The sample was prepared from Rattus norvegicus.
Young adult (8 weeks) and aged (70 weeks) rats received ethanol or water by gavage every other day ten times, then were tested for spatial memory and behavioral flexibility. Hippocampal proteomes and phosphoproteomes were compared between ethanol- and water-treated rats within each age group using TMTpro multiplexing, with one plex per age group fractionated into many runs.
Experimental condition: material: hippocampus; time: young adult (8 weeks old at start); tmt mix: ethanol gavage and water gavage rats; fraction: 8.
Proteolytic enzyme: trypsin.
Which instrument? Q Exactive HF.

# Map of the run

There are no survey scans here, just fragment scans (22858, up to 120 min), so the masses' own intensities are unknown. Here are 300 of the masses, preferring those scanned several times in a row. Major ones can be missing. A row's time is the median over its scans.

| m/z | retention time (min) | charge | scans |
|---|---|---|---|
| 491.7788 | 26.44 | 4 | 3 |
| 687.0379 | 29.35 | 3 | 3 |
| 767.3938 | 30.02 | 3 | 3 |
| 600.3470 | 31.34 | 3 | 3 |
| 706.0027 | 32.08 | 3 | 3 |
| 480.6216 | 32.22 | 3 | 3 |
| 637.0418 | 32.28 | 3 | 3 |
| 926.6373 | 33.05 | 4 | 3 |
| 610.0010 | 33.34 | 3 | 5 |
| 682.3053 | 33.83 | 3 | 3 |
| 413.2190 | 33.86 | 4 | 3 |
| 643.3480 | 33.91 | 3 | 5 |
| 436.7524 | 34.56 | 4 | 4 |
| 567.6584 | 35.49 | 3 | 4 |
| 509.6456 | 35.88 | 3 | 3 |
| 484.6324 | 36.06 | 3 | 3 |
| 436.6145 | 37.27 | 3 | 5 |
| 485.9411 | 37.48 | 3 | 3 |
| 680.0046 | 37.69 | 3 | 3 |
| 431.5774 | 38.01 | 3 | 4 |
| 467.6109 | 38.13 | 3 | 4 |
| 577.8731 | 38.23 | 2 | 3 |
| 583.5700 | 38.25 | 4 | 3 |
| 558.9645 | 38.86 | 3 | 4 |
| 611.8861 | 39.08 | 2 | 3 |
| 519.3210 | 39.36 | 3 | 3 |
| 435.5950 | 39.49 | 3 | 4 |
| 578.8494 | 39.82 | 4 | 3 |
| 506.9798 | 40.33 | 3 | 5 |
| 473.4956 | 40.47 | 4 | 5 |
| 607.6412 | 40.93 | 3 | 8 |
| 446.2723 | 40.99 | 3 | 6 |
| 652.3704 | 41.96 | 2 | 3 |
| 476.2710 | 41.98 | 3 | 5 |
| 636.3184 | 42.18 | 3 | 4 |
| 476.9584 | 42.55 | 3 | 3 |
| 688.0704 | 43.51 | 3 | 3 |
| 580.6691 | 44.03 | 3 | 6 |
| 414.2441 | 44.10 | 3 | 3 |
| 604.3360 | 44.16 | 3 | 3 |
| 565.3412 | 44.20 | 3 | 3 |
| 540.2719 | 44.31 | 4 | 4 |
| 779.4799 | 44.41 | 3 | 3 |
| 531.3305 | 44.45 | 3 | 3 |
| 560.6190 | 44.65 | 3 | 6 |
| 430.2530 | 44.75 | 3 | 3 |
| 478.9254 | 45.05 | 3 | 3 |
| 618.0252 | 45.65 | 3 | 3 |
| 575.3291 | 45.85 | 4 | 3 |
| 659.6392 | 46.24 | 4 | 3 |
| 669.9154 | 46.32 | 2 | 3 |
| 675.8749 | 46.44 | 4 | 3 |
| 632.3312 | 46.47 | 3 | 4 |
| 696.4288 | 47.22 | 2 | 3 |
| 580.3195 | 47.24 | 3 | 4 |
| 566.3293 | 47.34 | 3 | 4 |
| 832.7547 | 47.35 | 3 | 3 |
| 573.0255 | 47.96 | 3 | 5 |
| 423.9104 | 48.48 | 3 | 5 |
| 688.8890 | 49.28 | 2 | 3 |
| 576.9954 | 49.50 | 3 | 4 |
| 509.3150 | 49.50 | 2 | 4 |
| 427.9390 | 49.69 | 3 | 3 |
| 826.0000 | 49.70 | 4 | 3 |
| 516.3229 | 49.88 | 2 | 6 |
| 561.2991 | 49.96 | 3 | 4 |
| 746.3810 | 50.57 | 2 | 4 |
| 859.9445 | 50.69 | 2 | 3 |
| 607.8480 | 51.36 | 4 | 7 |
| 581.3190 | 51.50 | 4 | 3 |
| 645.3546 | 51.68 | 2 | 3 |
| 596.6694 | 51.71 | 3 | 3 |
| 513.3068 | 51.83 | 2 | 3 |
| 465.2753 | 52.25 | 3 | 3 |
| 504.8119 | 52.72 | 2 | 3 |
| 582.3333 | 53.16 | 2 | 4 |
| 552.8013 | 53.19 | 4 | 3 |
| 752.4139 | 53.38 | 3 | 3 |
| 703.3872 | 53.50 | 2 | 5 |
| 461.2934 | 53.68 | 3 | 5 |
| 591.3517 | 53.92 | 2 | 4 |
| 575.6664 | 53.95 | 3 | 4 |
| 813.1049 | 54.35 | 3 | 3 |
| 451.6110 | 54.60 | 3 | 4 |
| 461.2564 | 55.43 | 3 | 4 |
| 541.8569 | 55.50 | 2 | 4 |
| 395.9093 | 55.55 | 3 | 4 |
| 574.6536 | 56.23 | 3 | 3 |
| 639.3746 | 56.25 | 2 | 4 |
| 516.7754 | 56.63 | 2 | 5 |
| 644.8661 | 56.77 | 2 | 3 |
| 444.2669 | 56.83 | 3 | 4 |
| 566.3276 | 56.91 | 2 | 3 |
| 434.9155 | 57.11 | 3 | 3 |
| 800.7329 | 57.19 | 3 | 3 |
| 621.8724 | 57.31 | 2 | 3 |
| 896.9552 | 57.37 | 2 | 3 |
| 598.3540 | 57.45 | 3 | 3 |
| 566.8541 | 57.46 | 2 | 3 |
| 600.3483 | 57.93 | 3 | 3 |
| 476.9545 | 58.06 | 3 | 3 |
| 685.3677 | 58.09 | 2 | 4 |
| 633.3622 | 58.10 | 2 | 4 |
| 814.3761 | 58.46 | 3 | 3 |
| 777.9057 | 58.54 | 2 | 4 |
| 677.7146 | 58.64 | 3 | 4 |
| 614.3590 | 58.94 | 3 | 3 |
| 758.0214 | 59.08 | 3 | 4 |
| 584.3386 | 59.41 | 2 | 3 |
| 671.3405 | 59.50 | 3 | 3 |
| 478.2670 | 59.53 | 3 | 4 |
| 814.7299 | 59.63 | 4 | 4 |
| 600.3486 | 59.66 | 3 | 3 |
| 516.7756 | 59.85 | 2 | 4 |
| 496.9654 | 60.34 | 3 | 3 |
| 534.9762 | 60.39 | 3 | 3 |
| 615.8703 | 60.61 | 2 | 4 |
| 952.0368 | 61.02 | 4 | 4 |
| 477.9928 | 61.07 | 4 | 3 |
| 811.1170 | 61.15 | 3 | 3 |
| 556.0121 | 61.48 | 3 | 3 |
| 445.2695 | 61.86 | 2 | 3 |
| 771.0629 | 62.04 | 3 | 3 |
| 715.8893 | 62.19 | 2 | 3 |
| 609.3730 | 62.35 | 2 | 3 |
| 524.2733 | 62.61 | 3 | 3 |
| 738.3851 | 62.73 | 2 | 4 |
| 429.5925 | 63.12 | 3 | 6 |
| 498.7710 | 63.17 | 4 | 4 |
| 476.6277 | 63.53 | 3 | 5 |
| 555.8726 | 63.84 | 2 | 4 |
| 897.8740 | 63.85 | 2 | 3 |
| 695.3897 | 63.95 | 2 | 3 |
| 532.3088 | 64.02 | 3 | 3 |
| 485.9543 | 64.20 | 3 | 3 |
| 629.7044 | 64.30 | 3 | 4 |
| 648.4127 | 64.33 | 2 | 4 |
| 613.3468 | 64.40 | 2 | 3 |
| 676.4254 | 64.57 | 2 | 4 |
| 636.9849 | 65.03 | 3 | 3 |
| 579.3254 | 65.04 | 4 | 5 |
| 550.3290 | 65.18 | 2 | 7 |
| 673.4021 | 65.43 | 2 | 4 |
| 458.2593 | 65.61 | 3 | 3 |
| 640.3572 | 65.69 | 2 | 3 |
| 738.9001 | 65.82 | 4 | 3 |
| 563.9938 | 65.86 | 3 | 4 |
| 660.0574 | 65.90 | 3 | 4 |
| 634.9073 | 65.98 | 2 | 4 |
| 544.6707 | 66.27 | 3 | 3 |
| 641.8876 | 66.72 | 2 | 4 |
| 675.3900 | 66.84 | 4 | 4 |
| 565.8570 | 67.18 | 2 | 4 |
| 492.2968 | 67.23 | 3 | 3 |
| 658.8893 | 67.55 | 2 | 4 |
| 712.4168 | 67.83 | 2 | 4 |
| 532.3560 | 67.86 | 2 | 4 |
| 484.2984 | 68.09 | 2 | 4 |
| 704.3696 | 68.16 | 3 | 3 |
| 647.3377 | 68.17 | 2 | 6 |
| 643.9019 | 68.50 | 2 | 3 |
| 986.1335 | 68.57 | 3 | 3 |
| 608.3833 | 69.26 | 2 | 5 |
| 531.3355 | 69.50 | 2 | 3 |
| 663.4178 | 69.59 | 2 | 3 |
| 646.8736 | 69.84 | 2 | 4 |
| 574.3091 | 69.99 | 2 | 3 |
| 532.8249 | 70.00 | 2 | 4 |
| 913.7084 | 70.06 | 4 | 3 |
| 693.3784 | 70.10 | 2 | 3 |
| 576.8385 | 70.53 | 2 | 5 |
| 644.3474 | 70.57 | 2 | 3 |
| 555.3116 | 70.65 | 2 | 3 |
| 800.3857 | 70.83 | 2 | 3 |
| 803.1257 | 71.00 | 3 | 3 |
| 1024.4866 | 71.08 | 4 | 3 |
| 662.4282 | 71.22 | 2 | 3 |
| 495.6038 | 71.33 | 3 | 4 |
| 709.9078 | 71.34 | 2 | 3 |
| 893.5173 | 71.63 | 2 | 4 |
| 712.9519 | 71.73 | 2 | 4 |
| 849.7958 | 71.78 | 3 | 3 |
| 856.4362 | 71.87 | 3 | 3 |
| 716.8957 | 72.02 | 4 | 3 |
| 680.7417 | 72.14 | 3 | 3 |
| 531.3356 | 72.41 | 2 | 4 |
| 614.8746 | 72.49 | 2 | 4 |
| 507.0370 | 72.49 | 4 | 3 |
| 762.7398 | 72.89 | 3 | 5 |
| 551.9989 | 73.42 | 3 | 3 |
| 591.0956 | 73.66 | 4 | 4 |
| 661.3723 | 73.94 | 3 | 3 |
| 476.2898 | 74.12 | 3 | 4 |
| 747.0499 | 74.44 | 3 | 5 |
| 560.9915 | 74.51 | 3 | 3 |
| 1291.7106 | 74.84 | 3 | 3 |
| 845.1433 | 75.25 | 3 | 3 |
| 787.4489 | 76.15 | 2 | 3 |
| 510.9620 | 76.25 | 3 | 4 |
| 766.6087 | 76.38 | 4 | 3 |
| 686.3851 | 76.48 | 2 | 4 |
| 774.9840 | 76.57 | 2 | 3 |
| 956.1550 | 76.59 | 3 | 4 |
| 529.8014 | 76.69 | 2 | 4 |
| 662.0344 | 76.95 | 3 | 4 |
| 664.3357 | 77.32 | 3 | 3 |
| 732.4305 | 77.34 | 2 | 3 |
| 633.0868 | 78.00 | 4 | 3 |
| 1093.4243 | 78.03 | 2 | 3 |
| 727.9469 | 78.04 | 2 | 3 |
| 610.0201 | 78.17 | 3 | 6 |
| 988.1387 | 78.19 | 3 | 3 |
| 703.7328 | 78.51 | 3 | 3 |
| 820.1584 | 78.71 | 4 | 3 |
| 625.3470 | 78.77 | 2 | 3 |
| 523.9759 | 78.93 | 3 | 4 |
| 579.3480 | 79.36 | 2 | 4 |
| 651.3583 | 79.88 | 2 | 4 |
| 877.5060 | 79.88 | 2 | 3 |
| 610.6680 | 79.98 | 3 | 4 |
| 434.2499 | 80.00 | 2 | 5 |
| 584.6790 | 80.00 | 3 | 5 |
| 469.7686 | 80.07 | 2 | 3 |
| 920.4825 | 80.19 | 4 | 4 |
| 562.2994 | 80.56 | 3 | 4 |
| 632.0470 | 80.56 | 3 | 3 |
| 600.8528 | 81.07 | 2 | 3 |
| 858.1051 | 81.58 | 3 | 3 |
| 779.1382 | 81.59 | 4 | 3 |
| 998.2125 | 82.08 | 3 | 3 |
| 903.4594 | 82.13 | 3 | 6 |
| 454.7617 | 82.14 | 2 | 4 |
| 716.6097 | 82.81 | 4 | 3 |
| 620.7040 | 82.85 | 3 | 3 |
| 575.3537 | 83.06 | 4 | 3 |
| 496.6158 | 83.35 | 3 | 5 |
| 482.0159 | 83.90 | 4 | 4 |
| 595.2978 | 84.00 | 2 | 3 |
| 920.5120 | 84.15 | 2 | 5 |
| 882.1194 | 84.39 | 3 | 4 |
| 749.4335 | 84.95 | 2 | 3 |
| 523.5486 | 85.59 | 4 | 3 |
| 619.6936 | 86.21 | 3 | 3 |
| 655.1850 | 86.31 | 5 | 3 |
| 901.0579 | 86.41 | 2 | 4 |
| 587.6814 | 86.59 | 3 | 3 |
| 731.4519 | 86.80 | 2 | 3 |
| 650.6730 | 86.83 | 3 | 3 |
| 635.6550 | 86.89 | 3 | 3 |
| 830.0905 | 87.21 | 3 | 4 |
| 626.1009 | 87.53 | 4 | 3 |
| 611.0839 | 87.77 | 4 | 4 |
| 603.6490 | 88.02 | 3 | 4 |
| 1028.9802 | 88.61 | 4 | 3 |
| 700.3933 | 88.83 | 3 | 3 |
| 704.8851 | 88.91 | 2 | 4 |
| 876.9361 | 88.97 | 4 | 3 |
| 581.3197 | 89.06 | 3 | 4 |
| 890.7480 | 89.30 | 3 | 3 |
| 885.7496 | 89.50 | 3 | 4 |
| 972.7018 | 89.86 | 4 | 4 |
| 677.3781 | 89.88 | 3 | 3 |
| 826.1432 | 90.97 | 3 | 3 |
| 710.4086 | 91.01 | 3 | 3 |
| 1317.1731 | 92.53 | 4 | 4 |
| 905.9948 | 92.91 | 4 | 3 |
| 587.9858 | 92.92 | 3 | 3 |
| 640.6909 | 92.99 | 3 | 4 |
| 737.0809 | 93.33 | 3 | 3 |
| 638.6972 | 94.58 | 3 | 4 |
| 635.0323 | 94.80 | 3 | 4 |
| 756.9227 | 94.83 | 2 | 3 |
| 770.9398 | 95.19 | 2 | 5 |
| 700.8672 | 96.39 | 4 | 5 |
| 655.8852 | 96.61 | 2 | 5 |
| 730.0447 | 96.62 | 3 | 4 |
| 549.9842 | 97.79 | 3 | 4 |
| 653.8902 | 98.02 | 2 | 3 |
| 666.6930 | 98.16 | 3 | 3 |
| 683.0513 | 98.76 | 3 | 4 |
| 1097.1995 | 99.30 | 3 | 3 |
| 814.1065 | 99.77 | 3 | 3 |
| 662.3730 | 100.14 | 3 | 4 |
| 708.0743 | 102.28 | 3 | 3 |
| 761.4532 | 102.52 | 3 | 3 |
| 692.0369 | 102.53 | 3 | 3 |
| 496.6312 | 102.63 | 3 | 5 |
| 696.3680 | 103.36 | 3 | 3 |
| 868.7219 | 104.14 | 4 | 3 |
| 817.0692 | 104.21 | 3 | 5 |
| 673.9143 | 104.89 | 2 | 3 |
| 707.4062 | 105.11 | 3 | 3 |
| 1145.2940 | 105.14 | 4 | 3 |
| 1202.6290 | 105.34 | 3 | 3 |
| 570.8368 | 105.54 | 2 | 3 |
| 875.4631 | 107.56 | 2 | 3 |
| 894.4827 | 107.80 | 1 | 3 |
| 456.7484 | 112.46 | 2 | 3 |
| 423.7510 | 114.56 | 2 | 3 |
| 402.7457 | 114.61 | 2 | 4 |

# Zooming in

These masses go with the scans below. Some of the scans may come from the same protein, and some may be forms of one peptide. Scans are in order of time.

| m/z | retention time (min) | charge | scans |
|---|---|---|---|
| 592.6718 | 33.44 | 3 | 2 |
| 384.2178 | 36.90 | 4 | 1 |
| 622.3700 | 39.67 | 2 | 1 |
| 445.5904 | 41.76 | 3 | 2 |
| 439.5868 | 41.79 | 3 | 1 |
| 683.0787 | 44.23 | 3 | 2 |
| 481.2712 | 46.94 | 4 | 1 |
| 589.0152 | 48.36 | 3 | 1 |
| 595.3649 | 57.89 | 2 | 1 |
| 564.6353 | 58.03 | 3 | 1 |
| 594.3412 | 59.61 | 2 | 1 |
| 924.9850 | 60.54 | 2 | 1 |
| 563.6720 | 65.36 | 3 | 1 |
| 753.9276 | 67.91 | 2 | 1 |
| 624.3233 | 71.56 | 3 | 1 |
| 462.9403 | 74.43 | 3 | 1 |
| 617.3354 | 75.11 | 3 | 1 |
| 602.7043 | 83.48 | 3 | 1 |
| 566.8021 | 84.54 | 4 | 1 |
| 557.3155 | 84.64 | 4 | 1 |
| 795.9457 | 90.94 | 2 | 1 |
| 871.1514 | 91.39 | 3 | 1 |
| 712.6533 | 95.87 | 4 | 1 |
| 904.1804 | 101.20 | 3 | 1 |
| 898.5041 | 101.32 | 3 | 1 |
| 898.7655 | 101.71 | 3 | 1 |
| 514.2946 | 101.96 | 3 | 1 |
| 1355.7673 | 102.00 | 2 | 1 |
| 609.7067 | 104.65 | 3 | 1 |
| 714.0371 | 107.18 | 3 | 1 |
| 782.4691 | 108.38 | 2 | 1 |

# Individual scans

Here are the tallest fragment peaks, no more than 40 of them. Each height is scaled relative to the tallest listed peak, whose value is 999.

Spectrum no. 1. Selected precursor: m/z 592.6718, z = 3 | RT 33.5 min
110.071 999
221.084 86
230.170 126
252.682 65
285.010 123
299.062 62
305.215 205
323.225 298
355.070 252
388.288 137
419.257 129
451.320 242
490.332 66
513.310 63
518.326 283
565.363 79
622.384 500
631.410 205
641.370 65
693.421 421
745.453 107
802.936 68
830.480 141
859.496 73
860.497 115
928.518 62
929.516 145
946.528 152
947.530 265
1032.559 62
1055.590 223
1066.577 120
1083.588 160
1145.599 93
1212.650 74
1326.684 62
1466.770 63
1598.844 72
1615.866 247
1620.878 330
Suggested sequence: (+304.21)-NVINGGSHAGNK(+304.21)
P(correct): 0.99
Source protein: Gamma-enolase (Eno2, P07323) (or a close relative)
Assignments: imm. H 110.071 | y3 622.384 | y4 693.421 | b2 518.326 | y1 451.320 | a8 1055.590 | whole tag 305.215 | b3 631.410 | b8 1083.588 | b7 946.528 | y5 830.480 | b1 419.257 | b4 745.453 | y9 1145.599 | y2 565.363 | b6 859.496 | a2 490.332 | b7-H2O 928.518

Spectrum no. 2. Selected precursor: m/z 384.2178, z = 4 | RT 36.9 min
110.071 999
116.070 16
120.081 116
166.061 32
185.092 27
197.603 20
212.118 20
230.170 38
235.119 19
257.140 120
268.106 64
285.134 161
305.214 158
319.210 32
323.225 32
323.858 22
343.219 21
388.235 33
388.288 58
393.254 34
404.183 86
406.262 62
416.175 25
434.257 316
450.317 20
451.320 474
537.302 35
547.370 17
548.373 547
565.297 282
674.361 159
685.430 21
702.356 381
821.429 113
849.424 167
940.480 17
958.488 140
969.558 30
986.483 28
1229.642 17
Suggested sequence: (+304.21)-EMHFHPK(+304.21)
P(correct): 0.99
Source protein: Pyruvate carboxylase, mitochondrial (Pc, P52873)
Assignments: imm. H 110.071 | y2 548.373 | y1 451.320 | b3 702.356 | b1 434.257 | b2 565.297 | b4 849.424 | internal-HF 285.134 | a3 674.361 | whole tag 305.214 | a5 958.488 | internal-HF-CO 257.140 | imm. F 120.081 | a4 821.429 | a1 406.262 | a2 537.302 | y5 969.558 | b5 986.483 | internal-MHF 416.175 | y5³⁺ 323.858 | y3 685.430 | y3²⁺ 343.219 | internal-HP 235.119

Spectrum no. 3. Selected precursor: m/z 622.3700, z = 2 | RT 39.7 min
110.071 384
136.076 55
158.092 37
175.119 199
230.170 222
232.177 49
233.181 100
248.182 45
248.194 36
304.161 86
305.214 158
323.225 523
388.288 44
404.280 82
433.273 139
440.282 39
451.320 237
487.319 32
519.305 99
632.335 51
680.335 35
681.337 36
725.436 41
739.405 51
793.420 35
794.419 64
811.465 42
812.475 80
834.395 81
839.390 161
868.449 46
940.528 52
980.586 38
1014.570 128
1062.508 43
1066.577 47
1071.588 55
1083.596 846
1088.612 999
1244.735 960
Suggested sequence: unknown

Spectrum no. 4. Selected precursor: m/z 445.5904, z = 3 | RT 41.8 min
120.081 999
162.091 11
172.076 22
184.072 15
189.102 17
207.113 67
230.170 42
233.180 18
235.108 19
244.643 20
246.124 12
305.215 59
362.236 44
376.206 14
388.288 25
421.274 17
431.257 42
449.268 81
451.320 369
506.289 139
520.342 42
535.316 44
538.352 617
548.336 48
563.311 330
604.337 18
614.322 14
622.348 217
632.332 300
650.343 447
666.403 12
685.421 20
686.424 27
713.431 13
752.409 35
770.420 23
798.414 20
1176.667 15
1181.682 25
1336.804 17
Suggested sequence: (+304.21)-GSGGSFSK(+304.21)
P(correct): 0.99
Source protein: Secretory carrier-associated membrane protein 5 (Scamp5, Q9JKE3)
Assignments: imm. F 120.081 | y2 538.352 | b5 650.343 | y1 451.320 | b4 563.311 | b5-H2O 632.332 | a5 622.348 | b3 506.289 | b2 449.268 | internal-SF-CO 207.113 | whole tag 305.215 | b1 362.236 | a4 535.316 | y2-H2O 520.342 | b2-H2O 431.257 | y3 685.421 | internal-SF 235.108 | a2 421.274

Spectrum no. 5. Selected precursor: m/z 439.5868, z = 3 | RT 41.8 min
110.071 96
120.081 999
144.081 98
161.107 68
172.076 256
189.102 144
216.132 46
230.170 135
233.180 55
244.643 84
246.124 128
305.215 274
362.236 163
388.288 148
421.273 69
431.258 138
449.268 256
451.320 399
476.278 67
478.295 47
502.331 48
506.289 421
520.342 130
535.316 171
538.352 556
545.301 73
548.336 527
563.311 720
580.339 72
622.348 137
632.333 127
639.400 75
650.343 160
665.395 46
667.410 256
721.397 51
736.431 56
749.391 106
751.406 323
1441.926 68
Compared with scan 4, this peptide measures about 18.01 Da lighter. Shared peaks include scan 4's b1, b2, b3, b4, b5 and y1. Shifted by that mass: scan 4's y2 to 520.342, y3 to 667.410.
Suggested sequence: (+304.21)-GSGGSFS(-18.01)K(+304.21)
P(correct): 0.85
Source protein: Secretory carrier-associated membrane protein 5 (Scamp5, Q9JKE3)
Assignments: imm. F 120.081 | b4 563.311 | b3 506.289 | y1 451.320 | whole tag 305.215 | y3 667.410 | b2 449.268 | a4 535.316 | b1 362.236 | b5 650.343 | b2-H2O 431.258 | a5 622.348 | y2 520.342 | b5-H2O 632.333 | b4-H2O 545.301 | a2 421.273 | y4-H2O 736.431 | y2-H2O 502.331 | a3 478.295

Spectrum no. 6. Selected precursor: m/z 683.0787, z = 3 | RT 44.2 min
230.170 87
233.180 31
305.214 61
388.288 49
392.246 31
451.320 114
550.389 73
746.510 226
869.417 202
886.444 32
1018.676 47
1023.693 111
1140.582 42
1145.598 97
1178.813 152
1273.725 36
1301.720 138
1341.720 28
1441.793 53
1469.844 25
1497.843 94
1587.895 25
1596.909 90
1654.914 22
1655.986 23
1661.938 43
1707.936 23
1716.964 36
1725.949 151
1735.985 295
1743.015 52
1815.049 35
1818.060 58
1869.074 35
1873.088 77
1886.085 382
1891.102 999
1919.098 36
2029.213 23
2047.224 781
Suggested sequence: (+304.21)-SSTSSDK(+304.21)PVVK(+304.21)
P(correct): 0.99
Source protein: Hepatic and glial cell adhesion molecule (Hepacam, A0A8I6B3X3)
Assignments: precursor 2047.224 | y4 746.510 | b6 869.417 | y5 1178.813 | b7 1301.720 | y1 451.320 | b9 1497.843 | b10 1596.909 | y2 550.389 | whole tag 305.214 | a7 1273.725 | b1 392.246 | a9 1469.844 | y10 1655.986

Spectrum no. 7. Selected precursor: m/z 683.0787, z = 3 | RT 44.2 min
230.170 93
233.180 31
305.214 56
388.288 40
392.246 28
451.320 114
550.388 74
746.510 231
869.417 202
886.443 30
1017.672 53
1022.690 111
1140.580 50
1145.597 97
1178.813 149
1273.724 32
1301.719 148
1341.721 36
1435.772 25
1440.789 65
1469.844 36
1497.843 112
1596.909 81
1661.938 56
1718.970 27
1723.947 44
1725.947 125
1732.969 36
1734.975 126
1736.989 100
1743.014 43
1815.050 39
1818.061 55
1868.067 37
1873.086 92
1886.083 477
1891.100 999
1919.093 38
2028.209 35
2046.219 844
Same precursor as scan 6 and at about the same time. Shared peaks include scan 6's b6, b7, b9, b10, y1, y2, y4 and y5.
Suggested sequence: (+304.21)-SSTSSDK(+304.21)PVVK(+304.21)
P(correct): 0.99
Source protein: Hepatic and glial cell adhesion molecule (Hepacam, A0A8I6B3X3)
Assignments: y4 746.510 | b6 869.417 | y5 1178.813 | b7 1301.719 | y1 451.320 | b9 1497.843 | b10 1596.909 | y2 550.388 | whole tag 305.214 | a9 1469.844 | a7 1273.724 | b1 392.246

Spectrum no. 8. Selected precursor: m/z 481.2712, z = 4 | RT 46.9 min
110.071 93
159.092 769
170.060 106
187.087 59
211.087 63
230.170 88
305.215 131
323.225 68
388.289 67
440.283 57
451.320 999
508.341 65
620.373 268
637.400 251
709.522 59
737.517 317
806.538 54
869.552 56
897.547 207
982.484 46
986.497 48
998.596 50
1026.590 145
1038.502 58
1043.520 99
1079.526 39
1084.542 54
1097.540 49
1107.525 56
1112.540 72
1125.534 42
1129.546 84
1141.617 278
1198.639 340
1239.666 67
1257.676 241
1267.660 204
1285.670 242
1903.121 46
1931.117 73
Suggested sequence: (+304.21)-K(+304.21)C(+57.02)EDGSWK(+304.21)
P(correct): 0.99
Source protein: Acyl-coenzyme A thioesterase THEM4 (Them4, Q566R0)
Assignments: y1 451.320 | imm. W 159.092 | b5 1198.639 | b1 737.517 | b4 1141.617 | y2-NH3 620.373 | y2 637.400 | b6 1285.670 | a6 1257.676 | b2 897.547 | b6-H2O 1267.660 | b3 1026.590 | whole tag 305.215 | a1 709.522 | a2 869.552 | a3 998.596

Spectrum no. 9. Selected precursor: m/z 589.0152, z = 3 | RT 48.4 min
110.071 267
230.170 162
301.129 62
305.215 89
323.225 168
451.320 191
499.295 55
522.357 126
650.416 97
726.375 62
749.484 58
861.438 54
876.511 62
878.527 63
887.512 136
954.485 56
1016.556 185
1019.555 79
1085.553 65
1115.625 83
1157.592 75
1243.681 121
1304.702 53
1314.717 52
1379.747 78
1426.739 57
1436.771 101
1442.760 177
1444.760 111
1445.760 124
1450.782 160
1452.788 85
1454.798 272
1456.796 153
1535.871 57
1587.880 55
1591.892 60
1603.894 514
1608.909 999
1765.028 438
Suggested sequence: no reliable match

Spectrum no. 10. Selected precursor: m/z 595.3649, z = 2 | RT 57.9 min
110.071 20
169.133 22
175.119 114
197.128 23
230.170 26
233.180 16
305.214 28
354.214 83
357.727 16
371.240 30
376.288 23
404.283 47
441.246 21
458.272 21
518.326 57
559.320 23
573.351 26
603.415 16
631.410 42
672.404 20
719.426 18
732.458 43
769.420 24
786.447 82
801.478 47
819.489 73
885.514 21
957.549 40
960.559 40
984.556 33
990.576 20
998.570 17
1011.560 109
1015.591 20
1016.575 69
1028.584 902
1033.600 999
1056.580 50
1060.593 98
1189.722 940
Suggested sequence: (+304.21)-VNITSPVR
P(correct): 0.99
Source protein: Hepatic and glial cell adhesion molecule (Hepacam, A0A8I6B3X3)
Assignments: precursor 1189.722 | y1 175.119 | y3-NH3 354.214 | y7 786.447 | b5 819.489 | b2 518.326 | b1 404.283 | b5-H2O 801.478 | b4 732.458 | b3 631.410 | y3 371.240 | whole tag 305.214 | y7-NH3 769.420 | a1 376.288 | y5 559.320 | y4 458.272 | y4-NH3 441.246 | y6 672.404 | a3 603.415

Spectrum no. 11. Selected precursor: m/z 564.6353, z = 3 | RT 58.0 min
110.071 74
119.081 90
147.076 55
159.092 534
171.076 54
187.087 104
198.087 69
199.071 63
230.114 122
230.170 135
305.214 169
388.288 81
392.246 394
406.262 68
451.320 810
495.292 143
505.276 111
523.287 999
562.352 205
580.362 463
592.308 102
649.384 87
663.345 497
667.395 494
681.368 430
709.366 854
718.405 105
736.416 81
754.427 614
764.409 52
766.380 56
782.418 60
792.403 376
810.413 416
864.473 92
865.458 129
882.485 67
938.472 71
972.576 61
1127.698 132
Suggested sequence: (+304.21)-SMWTQSSEK(+304.21)
P(correct): 0.99
Source protein: MICOS complex subunit (Apool, A6IV95)
Assignments: b2 523.287 | b3 709.366 | y1 451.320 | y4 754.427 | imm. W 159.092 | y3 667.395 | y2 580.362 | a3 681.368 | b4 810.413 | b1 392.246 | b4-H2O 792.403 | y2-H2O 562.352 | whole tag 305.214 | a2 495.292 | y5-NH3 865.458 | internal-TQ 230.114 | b2-H2O 505.276 | y5-H2O 864.473 | y3-H2O 649.384 | y4-H2O 736.416 | b5 938.472 | y5 882.485 | a4 782.418

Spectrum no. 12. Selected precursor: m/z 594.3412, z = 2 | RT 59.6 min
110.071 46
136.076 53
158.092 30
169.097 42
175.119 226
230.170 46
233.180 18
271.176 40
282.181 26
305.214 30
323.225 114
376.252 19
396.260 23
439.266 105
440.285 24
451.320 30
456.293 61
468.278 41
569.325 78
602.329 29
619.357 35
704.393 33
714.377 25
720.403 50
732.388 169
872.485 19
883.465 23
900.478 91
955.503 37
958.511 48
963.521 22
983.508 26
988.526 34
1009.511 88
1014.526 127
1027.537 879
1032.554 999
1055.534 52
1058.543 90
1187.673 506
Suggested sequence: (+304.21)-YTYPALR
P(correct): 0.99
Source protein: A-type potassium channel modulatory protein KCNIP2 (Kcnip2, Q9JM59)
Assignments: precursor 1187.673 | y1 175.119 | b3 732.388 | y4-NH3 439.266 | b5 900.478 | b2 569.325 | y4 456.293 | imm. Y 136.076 | y6 720.403 | b1 468.278 | y2-NH3 271.176 | y5 619.357 | a3 704.393 | whole tag 305.214 | y1-NH3 158.092 | y5-NH3 602.329 | internal-PAL 282.181 | b3-H2O 714.377 | a1 440.285 | a5 872.485

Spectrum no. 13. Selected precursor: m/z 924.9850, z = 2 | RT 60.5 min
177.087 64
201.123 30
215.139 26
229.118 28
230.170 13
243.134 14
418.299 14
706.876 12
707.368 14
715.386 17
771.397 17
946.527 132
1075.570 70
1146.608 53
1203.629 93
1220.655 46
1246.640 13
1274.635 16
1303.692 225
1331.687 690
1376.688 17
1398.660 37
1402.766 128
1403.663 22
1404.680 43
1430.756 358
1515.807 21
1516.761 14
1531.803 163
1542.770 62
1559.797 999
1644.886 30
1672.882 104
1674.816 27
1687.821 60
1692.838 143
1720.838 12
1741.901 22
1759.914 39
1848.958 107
Suggested sequence: (+304.21)-IREQDEAGQVEISA
P(correct): 0.99
Source protein: Hepatic and glial cell adhesion molecule (Hepacam, A0A8I6B3X3)
Assignments: b11 1559.797 | b9 1331.687 | b10 1430.756 | a9 1303.692 | a11 1531.803 | b5 946.527 | a10 1402.766 | precursor 1848.958 | b12 1672.882 | b8 1203.629 | b6 1075.570 | y2 177.087 | b11-NH3 1542.770 | b7 1146.608 | b13 1759.914 | a12 1644.886 | internal-IS 201.123 | internal-VE 229.118 | internal-EI-CO 215.139 | b13-H2O 1741.901 | b11-H2O²⁺ 771.397 | internal-EI 243.134 | b10-NH3²⁺ 707.368 | b1 418.299 | b10-H2O²⁺ 706.876

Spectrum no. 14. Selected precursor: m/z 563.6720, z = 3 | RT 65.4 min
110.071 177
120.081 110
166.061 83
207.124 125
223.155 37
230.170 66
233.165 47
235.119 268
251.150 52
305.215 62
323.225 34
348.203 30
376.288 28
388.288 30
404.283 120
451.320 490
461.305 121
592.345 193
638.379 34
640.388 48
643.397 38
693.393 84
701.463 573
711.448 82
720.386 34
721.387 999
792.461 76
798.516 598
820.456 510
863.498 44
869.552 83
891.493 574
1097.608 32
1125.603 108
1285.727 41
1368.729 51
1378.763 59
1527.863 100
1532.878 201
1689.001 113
Suggested sequence: (+304.21)-VGMEVAPHLK(+304.21)
P(correct): 0.99
Source protein: VPS35 endosomal protein-sorting factor-like (Vps35l, Q5XI83)
Assignments: b4 721.387 | y4 798.516 | b6 891.493 | y3 701.463 | b5 820.456 | y1 451.320 | internal-PH 235.119 | b3 592.345 | imm. H 110.071 | internal-PH-CO 207.124 | b2 461.305 | b1 404.283 | precursor 1689.001 | b8 1125.603 | a4 693.393 | y5 869.552 | a5 792.461 | whole tag 305.215 | internal-HL 251.150 | a6 863.498 | y9 1285.727 | internal-HL-CO 223.155 | a8 1097.608 | internal-PHL 348.203 | a1 376.288

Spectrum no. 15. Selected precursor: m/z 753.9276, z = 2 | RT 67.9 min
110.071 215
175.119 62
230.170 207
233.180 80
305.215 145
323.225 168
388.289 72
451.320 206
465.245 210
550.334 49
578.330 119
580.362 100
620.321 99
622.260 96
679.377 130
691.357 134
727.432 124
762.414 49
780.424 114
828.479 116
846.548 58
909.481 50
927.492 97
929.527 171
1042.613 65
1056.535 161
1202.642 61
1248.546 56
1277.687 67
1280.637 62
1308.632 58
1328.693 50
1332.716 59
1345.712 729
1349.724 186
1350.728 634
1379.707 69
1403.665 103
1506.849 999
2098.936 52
Suggested sequence: (+304.21)-C(+57.02)ITTFEK(+304.21)
P(correct): 0.99
Source protein: Cleavage stimulation factor subunit 1 (Cstf1, Q5BJQ6)
Assignments: precursor 1506.849 | b1 465.245 | y1 451.320 | y5 929.527 | b6 1056.535 | whole tag 305.215 | b3 679.377 | y3 727.432 | b2 578.330 | y4 828.479 | b4 780.424 | y2 580.362 | b5 927.492 | y6 1042.613 | b5-H2O 909.481 | b4-H2O 762.414 | a2 550.334

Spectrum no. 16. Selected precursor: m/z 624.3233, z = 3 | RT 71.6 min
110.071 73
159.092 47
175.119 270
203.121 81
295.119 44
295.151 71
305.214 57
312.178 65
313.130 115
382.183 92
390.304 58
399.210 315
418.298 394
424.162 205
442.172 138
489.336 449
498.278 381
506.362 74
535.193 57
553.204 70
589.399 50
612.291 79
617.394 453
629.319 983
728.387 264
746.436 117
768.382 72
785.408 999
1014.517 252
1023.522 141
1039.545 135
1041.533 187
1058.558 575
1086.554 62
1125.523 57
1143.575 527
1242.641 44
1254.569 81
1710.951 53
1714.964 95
Suggested sequence: (+304.21)-LAQEN(-17.03)GWGVMVSHR
P(correct): 0.70
Source protein: Gamma-enolase (Eno2, P07323), if the peptide is right
Assignments: y7 785.408 | y5 629.319 | a7 1058.558 | b8 1143.575 | b3 617.394 | b2 489.336 | b1 418.298 | y4 498.278 | y3 399.210 | y1 175.119 | y6 728.387 | b4 746.436 | y3-NH3 382.183 | y11 1254.569 | y5-NH3 612.291 | imm. H 110.071 | y7-NH3 768.382 | y2-NH3 295.151 | y2 312.178 | b7 1086.554 | a1 390.304 | y10 1125.523 | whole tag 305.214 | a3 589.399 | imm. W 159.092 | b9 1242.641

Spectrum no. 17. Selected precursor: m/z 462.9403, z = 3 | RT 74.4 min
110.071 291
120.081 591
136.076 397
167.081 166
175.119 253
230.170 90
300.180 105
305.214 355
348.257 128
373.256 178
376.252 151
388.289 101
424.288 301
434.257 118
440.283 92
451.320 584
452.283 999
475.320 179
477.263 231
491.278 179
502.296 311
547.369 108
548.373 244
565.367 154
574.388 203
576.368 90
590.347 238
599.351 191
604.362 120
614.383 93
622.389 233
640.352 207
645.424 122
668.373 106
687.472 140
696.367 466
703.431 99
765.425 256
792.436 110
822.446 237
Suggested sequence: (+304.21)-FIGPS(-18.01)PEVVR
P(correct): 0.90
Source protein: Pyruvate carboxylase, mitochondrial (Pc, P52873)
Assignments: b1 452.283 | imm. F 120.081 | whole tag 305.214 | y4 502.296 | a1 424.288 | y7 765.425 | y1 175.119 | y8 822.446 | b3 622.389 | y5 599.351 | y3 373.256 | internal-PS(-18.01) 167.081 | b2 565.367 | y6 668.373 | y5²⁺ 300.180

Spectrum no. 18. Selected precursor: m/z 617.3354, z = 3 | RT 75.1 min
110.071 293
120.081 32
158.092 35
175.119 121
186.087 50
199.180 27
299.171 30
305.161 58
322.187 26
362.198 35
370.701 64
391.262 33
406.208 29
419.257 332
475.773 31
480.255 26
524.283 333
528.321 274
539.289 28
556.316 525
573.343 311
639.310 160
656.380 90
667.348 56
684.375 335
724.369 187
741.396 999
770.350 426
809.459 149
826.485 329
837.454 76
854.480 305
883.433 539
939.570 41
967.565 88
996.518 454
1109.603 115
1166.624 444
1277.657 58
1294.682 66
Suggested sequence: (+304.21)-NHQGLLLMDTTFR
P(correct): 0.99
Source protein: Pyruvate carboxylase, mitochondrial (Pc, P52873)
Assignments: b4 741.396 | y7 883.433 | b2 556.316 | y8 996.518 | y10 1166.624 | y6 770.350 | b3 684.375 | y4 524.283 | b1 419.257 | a5 826.485 | b5 854.480 | imm. H 110.071 | a2 528.321 | b4-NH3 724.369 | y5 639.310 | y1 175.119 | y9 1109.603 | a3 656.380 | b6 967.565 | b5-NH3 837.454 | y11 1294.682 | y11-NH3 1277.657 | y2-NH3 305.161 | b3-NH3 667.348 | internal-QG 186.087 | a6 939.570 | y1-NH3 158.092 | b4-H2O²⁺ 362.198 | a1 391.262 | imm. F 120.081 | b6-NH3²⁺ 475.773 | internal-QGL 299.171 | y3-NH3 406.208 | b2-NH3 539.289 | y2 322.187

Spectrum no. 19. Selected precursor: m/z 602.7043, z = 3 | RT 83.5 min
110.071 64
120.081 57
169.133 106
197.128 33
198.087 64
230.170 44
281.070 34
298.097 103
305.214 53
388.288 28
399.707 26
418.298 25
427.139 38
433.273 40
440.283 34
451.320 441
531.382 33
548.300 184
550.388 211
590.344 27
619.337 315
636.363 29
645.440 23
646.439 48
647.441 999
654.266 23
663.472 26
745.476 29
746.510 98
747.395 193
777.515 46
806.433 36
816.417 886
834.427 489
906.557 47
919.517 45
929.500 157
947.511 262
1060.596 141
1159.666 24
Suggested sequence: (+304.21)-QDAQSLLVPVK(+304.21)
P(correct): 0.99
Source protein: Alpha-aminoadipic semialdehyde synthase, mitochondrial (Aass, A2VCW9)
Assignments: y3 647.441 | b5-H2O 816.417 | b5 834.427 | y1 451.320 | b3 619.337 | b6 947.511 | y2 550.388 | b4 747.395 | b2 548.300 | b6-H2O 929.500 | b7 1060.596 | internal-VP-CO 169.133 | y4 746.510 | whole tag 305.214 | a6 919.517 | b1 433.273 | a5 806.433 | internal-VP 197.128 | b8 1159.666

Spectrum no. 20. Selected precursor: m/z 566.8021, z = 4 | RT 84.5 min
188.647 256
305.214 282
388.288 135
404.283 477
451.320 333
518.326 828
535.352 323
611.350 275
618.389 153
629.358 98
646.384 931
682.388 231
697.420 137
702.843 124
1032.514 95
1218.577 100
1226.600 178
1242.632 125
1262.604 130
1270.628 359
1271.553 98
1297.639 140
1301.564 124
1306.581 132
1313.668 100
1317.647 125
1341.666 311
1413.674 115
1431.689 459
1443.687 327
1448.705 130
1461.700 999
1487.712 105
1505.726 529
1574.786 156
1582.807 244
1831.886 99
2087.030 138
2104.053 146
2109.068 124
Suggested sequence: (+304.21)-VNQIGSVTEAIQAC(+57.02)K(+304.21) with a calcium ion in place of two protons (+37.947 Da) (unlocalised)
P(correct): 0.90
Source protein: Gamma-enolase (Eno2, P07323)
Assignments: b3 646.384 | b2 518.326 | y11 1505.726 | b1 404.283 | y10-NH3 1431.689 | b9 1270.628 | y1 451.320 | b10 1341.666 | whole tag 305.214 | y2 611.350 | b12 1582.807 | y3 682.388 | a3 618.389 | y8 1262.604 | y10 1448.705 | a9 1242.632 | y11-H2O 1487.712 | a10 1313.668 | b3-NH3 629.358

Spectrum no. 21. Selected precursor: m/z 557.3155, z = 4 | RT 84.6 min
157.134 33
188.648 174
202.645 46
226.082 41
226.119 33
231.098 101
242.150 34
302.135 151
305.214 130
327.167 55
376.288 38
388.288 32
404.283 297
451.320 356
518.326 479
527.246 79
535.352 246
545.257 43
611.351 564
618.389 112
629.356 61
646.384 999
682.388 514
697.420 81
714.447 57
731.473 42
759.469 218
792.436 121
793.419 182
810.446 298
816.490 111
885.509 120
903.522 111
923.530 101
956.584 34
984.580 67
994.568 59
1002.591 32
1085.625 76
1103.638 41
Relative to scan 20, the neutral mass is about 37.95 Da lighter. Shared peaks include that scan's b1, b2, b3, y1, y2 and y3.
Suggested sequence: (+304.21)-VNQIGSVTEAIQAC(+57.02)K(+304.21)
P(correct): 0.99
Source protein: Gamma-enolase (Eno2, P07323)
Assignments: b3 646.384 | y2 611.351 | y3 682.388 | b2 518.326 | y1 451.320 | y4 810.446 | b1 404.283 | b4 759.469 | y4-NH3 793.419 | internal-TEA 302.135 | whole tag 305.214 | y4-H2O 792.436 | b6-H2O 885.509 | a3 618.389 | b6 903.522 | b5 816.490 | y5 923.530 | internal-TE 231.098 | b8-H2O 1085.625 | b7-H2O 984.580 | b3-NH3 629.356 | y6 994.568 | a4 731.473 | b8 1103.638 | a1 376.288 | internal-QI 242.150 | b7 1002.591

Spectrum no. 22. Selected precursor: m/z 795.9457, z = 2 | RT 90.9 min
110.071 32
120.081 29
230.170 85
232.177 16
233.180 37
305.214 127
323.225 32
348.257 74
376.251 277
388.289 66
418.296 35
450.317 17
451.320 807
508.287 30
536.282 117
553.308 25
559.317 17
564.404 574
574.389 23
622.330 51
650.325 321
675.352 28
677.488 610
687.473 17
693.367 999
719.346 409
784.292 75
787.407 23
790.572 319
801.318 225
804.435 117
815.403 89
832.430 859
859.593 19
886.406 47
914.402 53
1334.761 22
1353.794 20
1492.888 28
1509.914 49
Suggested sequence: (+304.21)-AC(+57.02)NC(+47.98)LLLK(+304.21)
P(correct): 0.90
Source protein: Gamma-enolase (Eno2, P07323) (or a close relative)
Assignments: y1 451.320 | y3 677.488 | y2 564.404 | b3 650.325 | y4 790.572 | b1 376.251 | b4 801.318 | whole tag 305.214 | b2 536.282 | b4-NH3 784.292 | a1 348.257 | b5 914.402 | a3 622.330 | a5 886.406 | a2 508.287

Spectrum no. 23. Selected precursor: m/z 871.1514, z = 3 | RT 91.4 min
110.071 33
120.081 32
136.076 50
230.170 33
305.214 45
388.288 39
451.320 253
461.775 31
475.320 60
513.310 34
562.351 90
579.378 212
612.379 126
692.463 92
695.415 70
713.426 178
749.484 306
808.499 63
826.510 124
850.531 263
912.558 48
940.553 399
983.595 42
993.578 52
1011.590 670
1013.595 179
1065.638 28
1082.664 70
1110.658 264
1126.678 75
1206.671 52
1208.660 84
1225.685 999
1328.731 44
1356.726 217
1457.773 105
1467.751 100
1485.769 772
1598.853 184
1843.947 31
Suggested sequence: (+304.21)-GLHTLNAVDMELYTGLQK(+304.21)
P(correct): 0.99
Source protein: NT-3 growth factor receptor (Ntrk3, Q03351)
Assignments: b9 1225.685 | b11 1485.769 | b7 1011.590 | b6 940.553 | y4 749.484 | b8 1110.658 | y5 850.531 | y1 451.320 | b10 1356.726 | y2 579.378 | b12 1598.853 | y6 1013.595 | b4 713.426 | b3 612.379 | b5 826.510 | a11 1457.773 | b11-H2O 1467.751 | y3 692.463 | y2-NH3 562.351 | b9-NH3 1208.660 | y7 1126.678 | a8 1082.664 | b4-H2O 695.415 | b5-H2O 808.499 | b2 475.320 | b7-H2O 993.578 | imm. Y 136.076 | a6 912.558 | whole tag 305.214 | a10 1328.731 | a7 983.595 | imm. H 110.071 | b6-H2O²⁺ 461.775

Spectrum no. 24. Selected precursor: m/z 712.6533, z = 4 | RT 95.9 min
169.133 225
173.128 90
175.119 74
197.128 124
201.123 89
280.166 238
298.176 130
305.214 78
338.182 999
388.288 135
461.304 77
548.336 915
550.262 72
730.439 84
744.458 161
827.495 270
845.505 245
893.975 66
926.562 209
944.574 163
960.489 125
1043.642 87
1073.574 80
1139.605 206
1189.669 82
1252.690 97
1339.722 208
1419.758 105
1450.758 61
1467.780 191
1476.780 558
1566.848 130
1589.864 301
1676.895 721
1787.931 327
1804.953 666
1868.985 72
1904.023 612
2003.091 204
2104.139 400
Suggested sequence: DK(+304.21)PVTVVQSIGTEVIGTLRPDYR
P(correct): 0.98
Source protein: Hepatic and glial cell adhesion molecule (Hepacam, A0A8I6B3X3)
Assignments: y2 338.182 | b2 548.336 | y15 1676.895 | y16 1804.953 | y17 1904.023 | y13 1476.780 | y19 2104.139 | y16-NH3 1787.931 | y14 1589.864 | b5-H2O 827.495 | b5 845.505 | internal-PVT-H2O 280.166 | internal-PV-CO 169.133 | b6-H2O 926.562 | y18 2003.091 | b6 944.574 | b4 744.458 | internal-PVT 298.176 | y8-NH3 960.489 | internal-PV 197.128 | y12 1419.758 | internal-VT-CO 173.128 | internal-VT 201.123 | b7 1043.642 | y10 1189.669 | y9-NH3 1073.574 | whole tag 305.214 | y1 175.119 | y4 550.262 | y16-H2O²⁺ 893.975

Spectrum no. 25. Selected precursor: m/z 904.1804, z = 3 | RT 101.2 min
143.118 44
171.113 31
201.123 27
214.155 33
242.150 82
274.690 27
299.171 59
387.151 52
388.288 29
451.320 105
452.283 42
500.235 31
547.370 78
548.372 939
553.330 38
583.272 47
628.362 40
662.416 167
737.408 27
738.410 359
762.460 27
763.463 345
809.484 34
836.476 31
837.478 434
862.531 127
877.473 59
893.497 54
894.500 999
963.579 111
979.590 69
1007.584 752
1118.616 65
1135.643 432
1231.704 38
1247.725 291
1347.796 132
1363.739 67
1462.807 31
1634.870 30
Suggested sequence: (+304.21)-FTANVGIQIVGDDLTVTNPK(+304.21)
P(correct): 0.99
Source protein: Gamma-enolase (Eno2, P07323)
Assignments: b6 894.500 | y2 548.372 | b7 1007.584 | b5 837.478 | b8 1135.643 | b4 738.410 | y4 763.463 | y3 662.416 | b10 1347.796 | y5 862.531 | y6 963.579 | y1 451.320 | internal-IQ 242.150 | a7 979.590 | y10 1363.739 | b8-NH3 1118.616 | internal-GIQ 299.171 | b6-NH3 877.473 | internal-VGDD 387.151 | internal-GI-CO 143.118 | b1 452.283 | b9-NH3 1231.704 | b2 553.330 | a5 809.484 | internal-IQ-CO 214.155 | internal-GI 171.113 | y11 1462.807 | b13 1634.870 | y2²⁺ 274.690 | internal-TV 201.123

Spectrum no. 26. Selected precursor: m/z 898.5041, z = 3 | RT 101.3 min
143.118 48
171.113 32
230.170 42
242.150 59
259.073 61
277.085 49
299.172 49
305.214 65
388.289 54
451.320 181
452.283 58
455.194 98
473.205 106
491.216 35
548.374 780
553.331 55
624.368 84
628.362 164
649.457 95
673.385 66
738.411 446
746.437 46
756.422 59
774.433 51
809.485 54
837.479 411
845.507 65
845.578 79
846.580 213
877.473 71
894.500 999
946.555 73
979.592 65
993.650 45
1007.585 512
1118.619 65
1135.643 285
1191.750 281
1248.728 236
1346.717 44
Compared with scan 25, the neutral mass is about 17.03 Da lighter. The peaks in common include that scan's b2, b4, b5, b6, b7, b8, y1 and y2. Shifted by that mass: scan 25's y4 to 746.437, y5 to 845.507, y6 to 946.555, y10 to 1346.717.
Suggested sequence: (+304.21)-FTANVGIQIVGDDLTVTN(-17.03)PK(+304.21)
P(correct): 0.75
Source protein: Gamma-enolase (Eno2, P07323), if the peptide is right
Assignments: b6 894.500 | y2 548.374 | b7 1007.585 | b4 738.411 | b5 837.479 | b8 1135.643 | b9 1248.728 | y1 451.320 | y3-NH3 628.362 | b3 624.368 | y6 946.555 | b6-NH3 877.473 | whole tag 305.214 | a7 979.592 | b8-NH3 1118.619 | y5 845.507 | internal-IQ 242.150 | b1 452.283 | b2 553.331 | a5 809.485 | internal-GIQ 299.172 | internal-GI-CO 143.118 | y4 746.437 | y10 1346.717 | internal-GI 171.113

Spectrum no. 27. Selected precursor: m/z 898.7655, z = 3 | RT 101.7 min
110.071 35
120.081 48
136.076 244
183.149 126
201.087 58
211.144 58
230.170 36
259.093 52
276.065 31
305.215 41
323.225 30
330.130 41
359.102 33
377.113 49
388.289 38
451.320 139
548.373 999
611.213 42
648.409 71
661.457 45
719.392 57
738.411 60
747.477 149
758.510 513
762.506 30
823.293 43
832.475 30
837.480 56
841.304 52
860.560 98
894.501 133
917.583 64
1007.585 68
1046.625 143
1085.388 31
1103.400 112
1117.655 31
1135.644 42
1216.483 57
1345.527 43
Suggested sequence: C(+57.02)DTYATEFDLEAEEYVPLPK(+304.21)
P(correct): 0.99
Source protein: RuvB-like 1 (Ruvbl1, P60123)
Assignments: y2 548.373 | y4 758.510 | imm. Y 136.076 | y1 451.320 | internal-PL-CO 183.149 | b9 1103.400 | internal-EA 201.087 | internal-PL 211.144 | b10 1216.483 | b7 841.304 | internal-EE 259.093 | b3 377.113 | imm. F 120.081 | y3 661.457 | b7-H2O 823.293 | b11 1345.527 | b5 611.213 | whole tag 305.215 | internal-EAE 330.130 | b3-H2O 359.102 | b2 276.065 | b9-H2O 1085.388

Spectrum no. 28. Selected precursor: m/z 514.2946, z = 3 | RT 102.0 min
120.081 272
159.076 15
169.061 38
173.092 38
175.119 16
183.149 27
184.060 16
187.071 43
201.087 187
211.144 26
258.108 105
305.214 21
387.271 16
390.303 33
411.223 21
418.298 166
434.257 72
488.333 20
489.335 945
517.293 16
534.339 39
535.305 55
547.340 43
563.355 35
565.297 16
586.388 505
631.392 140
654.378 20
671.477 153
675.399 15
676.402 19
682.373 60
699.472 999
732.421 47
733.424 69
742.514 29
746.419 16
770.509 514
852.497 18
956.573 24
Suggested sequence: (+304.21)-ETFLDPFVLR
P(correct): 0.90
Source protein: Receptor-type tyrosine-protein phosphatase gamma (Ptprg, F1LP13)
Assignments: imm. F 120.081 | y5 631.392 | b1 434.257 | b3 682.373 | b2 535.305 | y4 534.339 | whole tag 305.214 | a3 654.378 | y1 175.119 | y3 387.271 | y6 746.419 | b2-H2O 517.293

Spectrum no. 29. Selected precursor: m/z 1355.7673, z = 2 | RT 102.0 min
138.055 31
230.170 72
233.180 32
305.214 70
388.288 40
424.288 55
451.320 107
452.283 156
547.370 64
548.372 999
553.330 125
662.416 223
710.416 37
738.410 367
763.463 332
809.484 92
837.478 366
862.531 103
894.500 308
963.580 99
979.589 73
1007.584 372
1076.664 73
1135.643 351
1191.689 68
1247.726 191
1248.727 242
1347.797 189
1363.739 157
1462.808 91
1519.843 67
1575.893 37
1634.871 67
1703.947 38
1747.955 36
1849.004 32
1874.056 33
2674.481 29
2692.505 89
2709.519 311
Same neutral mass as scan 25, in a different charge state. The peaks in common include scan 25's y1, y2, y3, y4, y5, y6, y10 and y11.
Suggested sequence: (+304.21)-FTANVGIQIVGDDLTVTNPK(+304.21)
P(correct): 0.99
Source protein: Gamma-enolase (Eno2, P07323)
Assignments: y2 548.372 | b7 1007.584 | b4 738.410 | b5 837.478 | b8 1135.643 | y4 763.463 | b6 894.500 | b9 1248.727 | y3 662.416 | b10 1347.797 | y10 1363.739 | b1 452.283 | b2 553.330 | y1 451.320 | y5 862.531 | y6 963.580 | a5 809.484 | y11 1462.808 | a7 979.589 | y7 1076.664 | whole tag 305.214 | y8 1191.689 | b13 1634.871 | b12 1519.843 | a1 424.288 | y13 1703.947 | a4 710.416 | y12 1575.893 | b14 1747.955 | y15 1874.056 | b15 1849.004

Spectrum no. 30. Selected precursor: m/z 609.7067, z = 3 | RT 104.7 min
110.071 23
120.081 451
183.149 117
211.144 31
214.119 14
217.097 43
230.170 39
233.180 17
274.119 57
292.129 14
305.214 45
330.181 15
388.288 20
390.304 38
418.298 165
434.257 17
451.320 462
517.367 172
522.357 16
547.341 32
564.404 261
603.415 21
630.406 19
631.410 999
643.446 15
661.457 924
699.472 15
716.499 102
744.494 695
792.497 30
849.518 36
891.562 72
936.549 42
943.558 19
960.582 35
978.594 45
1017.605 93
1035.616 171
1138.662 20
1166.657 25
Suggested sequence: (+304.21)-LVNIFSGMPLK(+304.21)
P(correct): 0.99
Source protein: Exostosin-like 2 (Extl2, F7F8T0)
Assignments: b3 631.410 | y3 661.457 | b4 744.494 | y1 451.320 | imm. F 120.081 | y2 564.404 | b2 517.367 | b7 1035.616 | b1 418.298 | internal-PL-CO 183.149 | a4 716.499 | b7-H2O 1017.605 | b5 891.562 | internal-FSG-H2O 274.119 | b6 978.594 | whole tag 305.214 | y6 936.549 | a1 390.304 | y5 849.518 | b6-H2O 960.582 | internal-PL 211.144 | y4 792.497 | b8 1166.657 | a3 603.415 | a8 1138.662 | y3-H2O 643.446 | internal-VN 214.119 | internal-FSG 292.129

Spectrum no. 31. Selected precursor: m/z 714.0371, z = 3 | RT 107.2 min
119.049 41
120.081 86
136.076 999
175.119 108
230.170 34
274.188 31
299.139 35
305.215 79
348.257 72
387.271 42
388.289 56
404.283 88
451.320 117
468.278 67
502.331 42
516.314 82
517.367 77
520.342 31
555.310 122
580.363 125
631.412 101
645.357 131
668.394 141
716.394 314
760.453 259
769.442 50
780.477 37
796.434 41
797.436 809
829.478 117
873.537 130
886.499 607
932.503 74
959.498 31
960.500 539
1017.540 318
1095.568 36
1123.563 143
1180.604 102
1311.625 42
Suggested sequence: (+304.21)-YSLEYYMGLAEELVR
P(correct): 0.99
Source protein: Pyruvate carboxylase, mitochondrial (Pc, P52873)
Assignments: imm. Y 136.076 | b4 797.436 | y8 886.499 | b5 960.500 | y9 1017.540 | y6 716.394 | b6 1123.563 | b3 668.394 | y5 645.357 | b2 555.310 | y7 829.478 | y1 175.119 | y10 1180.604 | y4 516.314 | whole tag 305.215 | a5 932.503 | b1 468.278 | a4 769.442 | b8 1311.625 | y3 387.271 | a6 1095.568 | y2 274.188

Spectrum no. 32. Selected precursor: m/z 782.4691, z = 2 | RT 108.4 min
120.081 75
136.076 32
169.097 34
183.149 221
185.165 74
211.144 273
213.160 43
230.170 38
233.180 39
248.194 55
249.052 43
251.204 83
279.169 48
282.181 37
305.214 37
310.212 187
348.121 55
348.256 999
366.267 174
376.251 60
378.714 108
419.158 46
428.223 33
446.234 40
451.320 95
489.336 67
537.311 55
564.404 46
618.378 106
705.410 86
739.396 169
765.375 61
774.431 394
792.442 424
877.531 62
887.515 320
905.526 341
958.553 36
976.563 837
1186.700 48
Suggested sequence: (+304.21)-ALESSIAPIVIF
P(correct): 0.99
Source protein: RuvB-like 1 (Ruvbl1, P60123)
Assignments: a1 348.256 | b7 976.563 | b5 792.442 | b5-H2O 774.431 | b6 905.526 | b6-H2O 887.515 | internal-PI 211.144 | internal-PI-CO 183.149 | internal-PIV 310.212 | b3 618.378 | b4 705.410 | imm. F 120.081 | internal-IV-CO 185.165 | b2 489.336 | a6 877.531 | b1 376.251 | b9 1186.700 | y2 279.169 | internal-IV 213.160 | whole tag 305.214 | internal-IAP 282.181 | b7-H2O 958.553 | internal-AP 169.097

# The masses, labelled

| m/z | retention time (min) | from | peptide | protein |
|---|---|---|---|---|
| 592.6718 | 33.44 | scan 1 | (+304.21)-NVINGGSHAGNK(+304.21) | Eno2 (or a close relative) |
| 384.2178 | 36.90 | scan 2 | (+304.21)-EMHFHPK(+304.21) | Pc |
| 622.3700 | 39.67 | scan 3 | unlabelled | - |
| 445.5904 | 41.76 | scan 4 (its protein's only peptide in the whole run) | (+304.21)-GSGGSFSK(+304.21) | Scamp5 (rests on one peptide) |
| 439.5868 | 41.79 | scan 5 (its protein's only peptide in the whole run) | (+304.21)-GSGGSFS(-18.01)K(+304.21) | Scamp5 (rests on one peptide) |
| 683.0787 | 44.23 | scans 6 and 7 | (+304.21)-SSTSSDK(+304.21)PVVK(+304.21) | Hepacam |
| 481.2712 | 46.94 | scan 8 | (+304.21)-K(+304.21)C(+57.02)EDGSWK(+304.21) | Them4 |
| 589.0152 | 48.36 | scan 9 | unlabelled | - |
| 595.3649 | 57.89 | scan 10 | (+304.21)-VNITSPVR | Hepacam |
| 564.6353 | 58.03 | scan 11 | (+304.21)-SMWTQSSEK(+304.21) | Apool |
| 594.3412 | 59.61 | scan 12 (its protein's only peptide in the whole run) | (+304.21)-YTYPALR | Kcnip2 (rests on one peptide) |
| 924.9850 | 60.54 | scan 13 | (+304.21)-IREQDEAGQVEISA | Hepacam |
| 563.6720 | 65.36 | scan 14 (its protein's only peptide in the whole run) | (+304.21)-VGMEVAPHLK(+304.21) | Vps35l (rests on one peptide) |
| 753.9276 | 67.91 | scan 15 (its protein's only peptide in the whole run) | (+304.21)-C(+57.02)ITTFEK(+304.21) | Cstf1 (rests on one peptide) |
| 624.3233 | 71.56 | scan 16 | (+304.21)-LAQEN(-17.03)GWGVMVSHR (uncertain) | Eno2, if the peptide is right |
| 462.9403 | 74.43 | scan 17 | (+304.21)-FIGPS(-18.01)PEVVR | Pc |
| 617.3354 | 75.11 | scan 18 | (+304.21)-NHQGLLLMDTTFR | Pc |
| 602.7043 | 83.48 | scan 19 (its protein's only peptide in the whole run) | (+304.21)-QDAQSLLVPVK(+304.21) | Aass (rests on one peptide) |
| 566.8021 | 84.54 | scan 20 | (+304.21)-VNQIGSVTEAIQAC(+57.02)K(+304.21) with a calcium ion in place of two protons (+37.947 Da) (unlocalised) | Eno2 |
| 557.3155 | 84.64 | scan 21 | (+304.21)-VNQIGSVTEAIQAC(+57.02)K(+304.21) | Eno2 |
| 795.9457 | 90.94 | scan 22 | (+304.21)-AC(+57.02)NC(+47.98)LLLK(+304.21) | Eno2 (or a close relative) |
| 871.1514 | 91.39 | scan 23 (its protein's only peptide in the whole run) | (+304.21)-GLHTLNAVDMELYTGLQK(+304.21) | Ntrk3 (rests on one peptide) |
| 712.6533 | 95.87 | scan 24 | DK(+304.21)PVTVVQSIGTEVIGTLRPDYR | Hepacam |
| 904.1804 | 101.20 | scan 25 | (+304.21)-FTANVGIQIVGDDLTVTNPK(+304.21) | Eno2 |
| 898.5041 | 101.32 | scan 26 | (+304.21)-FTANVGIQIVGDDLTVTN(-17.03)PK(+304.21) (uncertain) | Eno2, if the peptide is right |
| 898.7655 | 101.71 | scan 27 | C(+57.02)DTYATEFDLEAEEYVPLPK(+304.21) | Ruvbl1 |
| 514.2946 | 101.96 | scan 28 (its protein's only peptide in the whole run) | (+304.21)-ETFLDPFVLR | Ptprg (rests on one peptide) |
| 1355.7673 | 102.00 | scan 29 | (+304.21)-FTANVGIQIVGDDLTVTNPK(+304.21) | Eno2 |
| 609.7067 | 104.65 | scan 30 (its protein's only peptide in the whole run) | (+304.21)-LVNIFSGMPLK(+304.21) | Extl2 (rests on one peptide) |
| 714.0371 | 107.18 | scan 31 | (+304.21)-YSLEYYMGLAEELVR | Pc |
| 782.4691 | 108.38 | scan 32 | (+304.21)-ALESSIAPIVIF | Ruvbl1 |

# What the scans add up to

- Scans 1, 20, 21, 22, 25 and 29: 4 peptides of Gamma-enolase (Eno2, P07323). These scans cover residues 151-162, 307-326 and 336-358 of its 434 residues. 2 of the peptides could also come from a close relative. Scans 16 and 26 may belong here too.
- Scans 2, 17, 18 and 31: 4 peptides of Pyruvate carboxylase, mitochondrial (Pc, P52873). These scans cover residues 138-147, 559-571, 718-732 and 1097-1103 of its 1178 residues.
- Scans 6, 7, 10, 13 and 24: 4 peptides of Hepatic and glial cell adhesion molecule (Hepacam, A0A8I6B3X3). These scans cover residues 34-41, 58-68, 74-96 and 405-418 of its 418 residues.
- Scans 27 and 32: 2 peptides of RuvB-like 1 (Ruvbl1, P60123). These scans cover residues 206-225 and 318-329 of its 456 residues.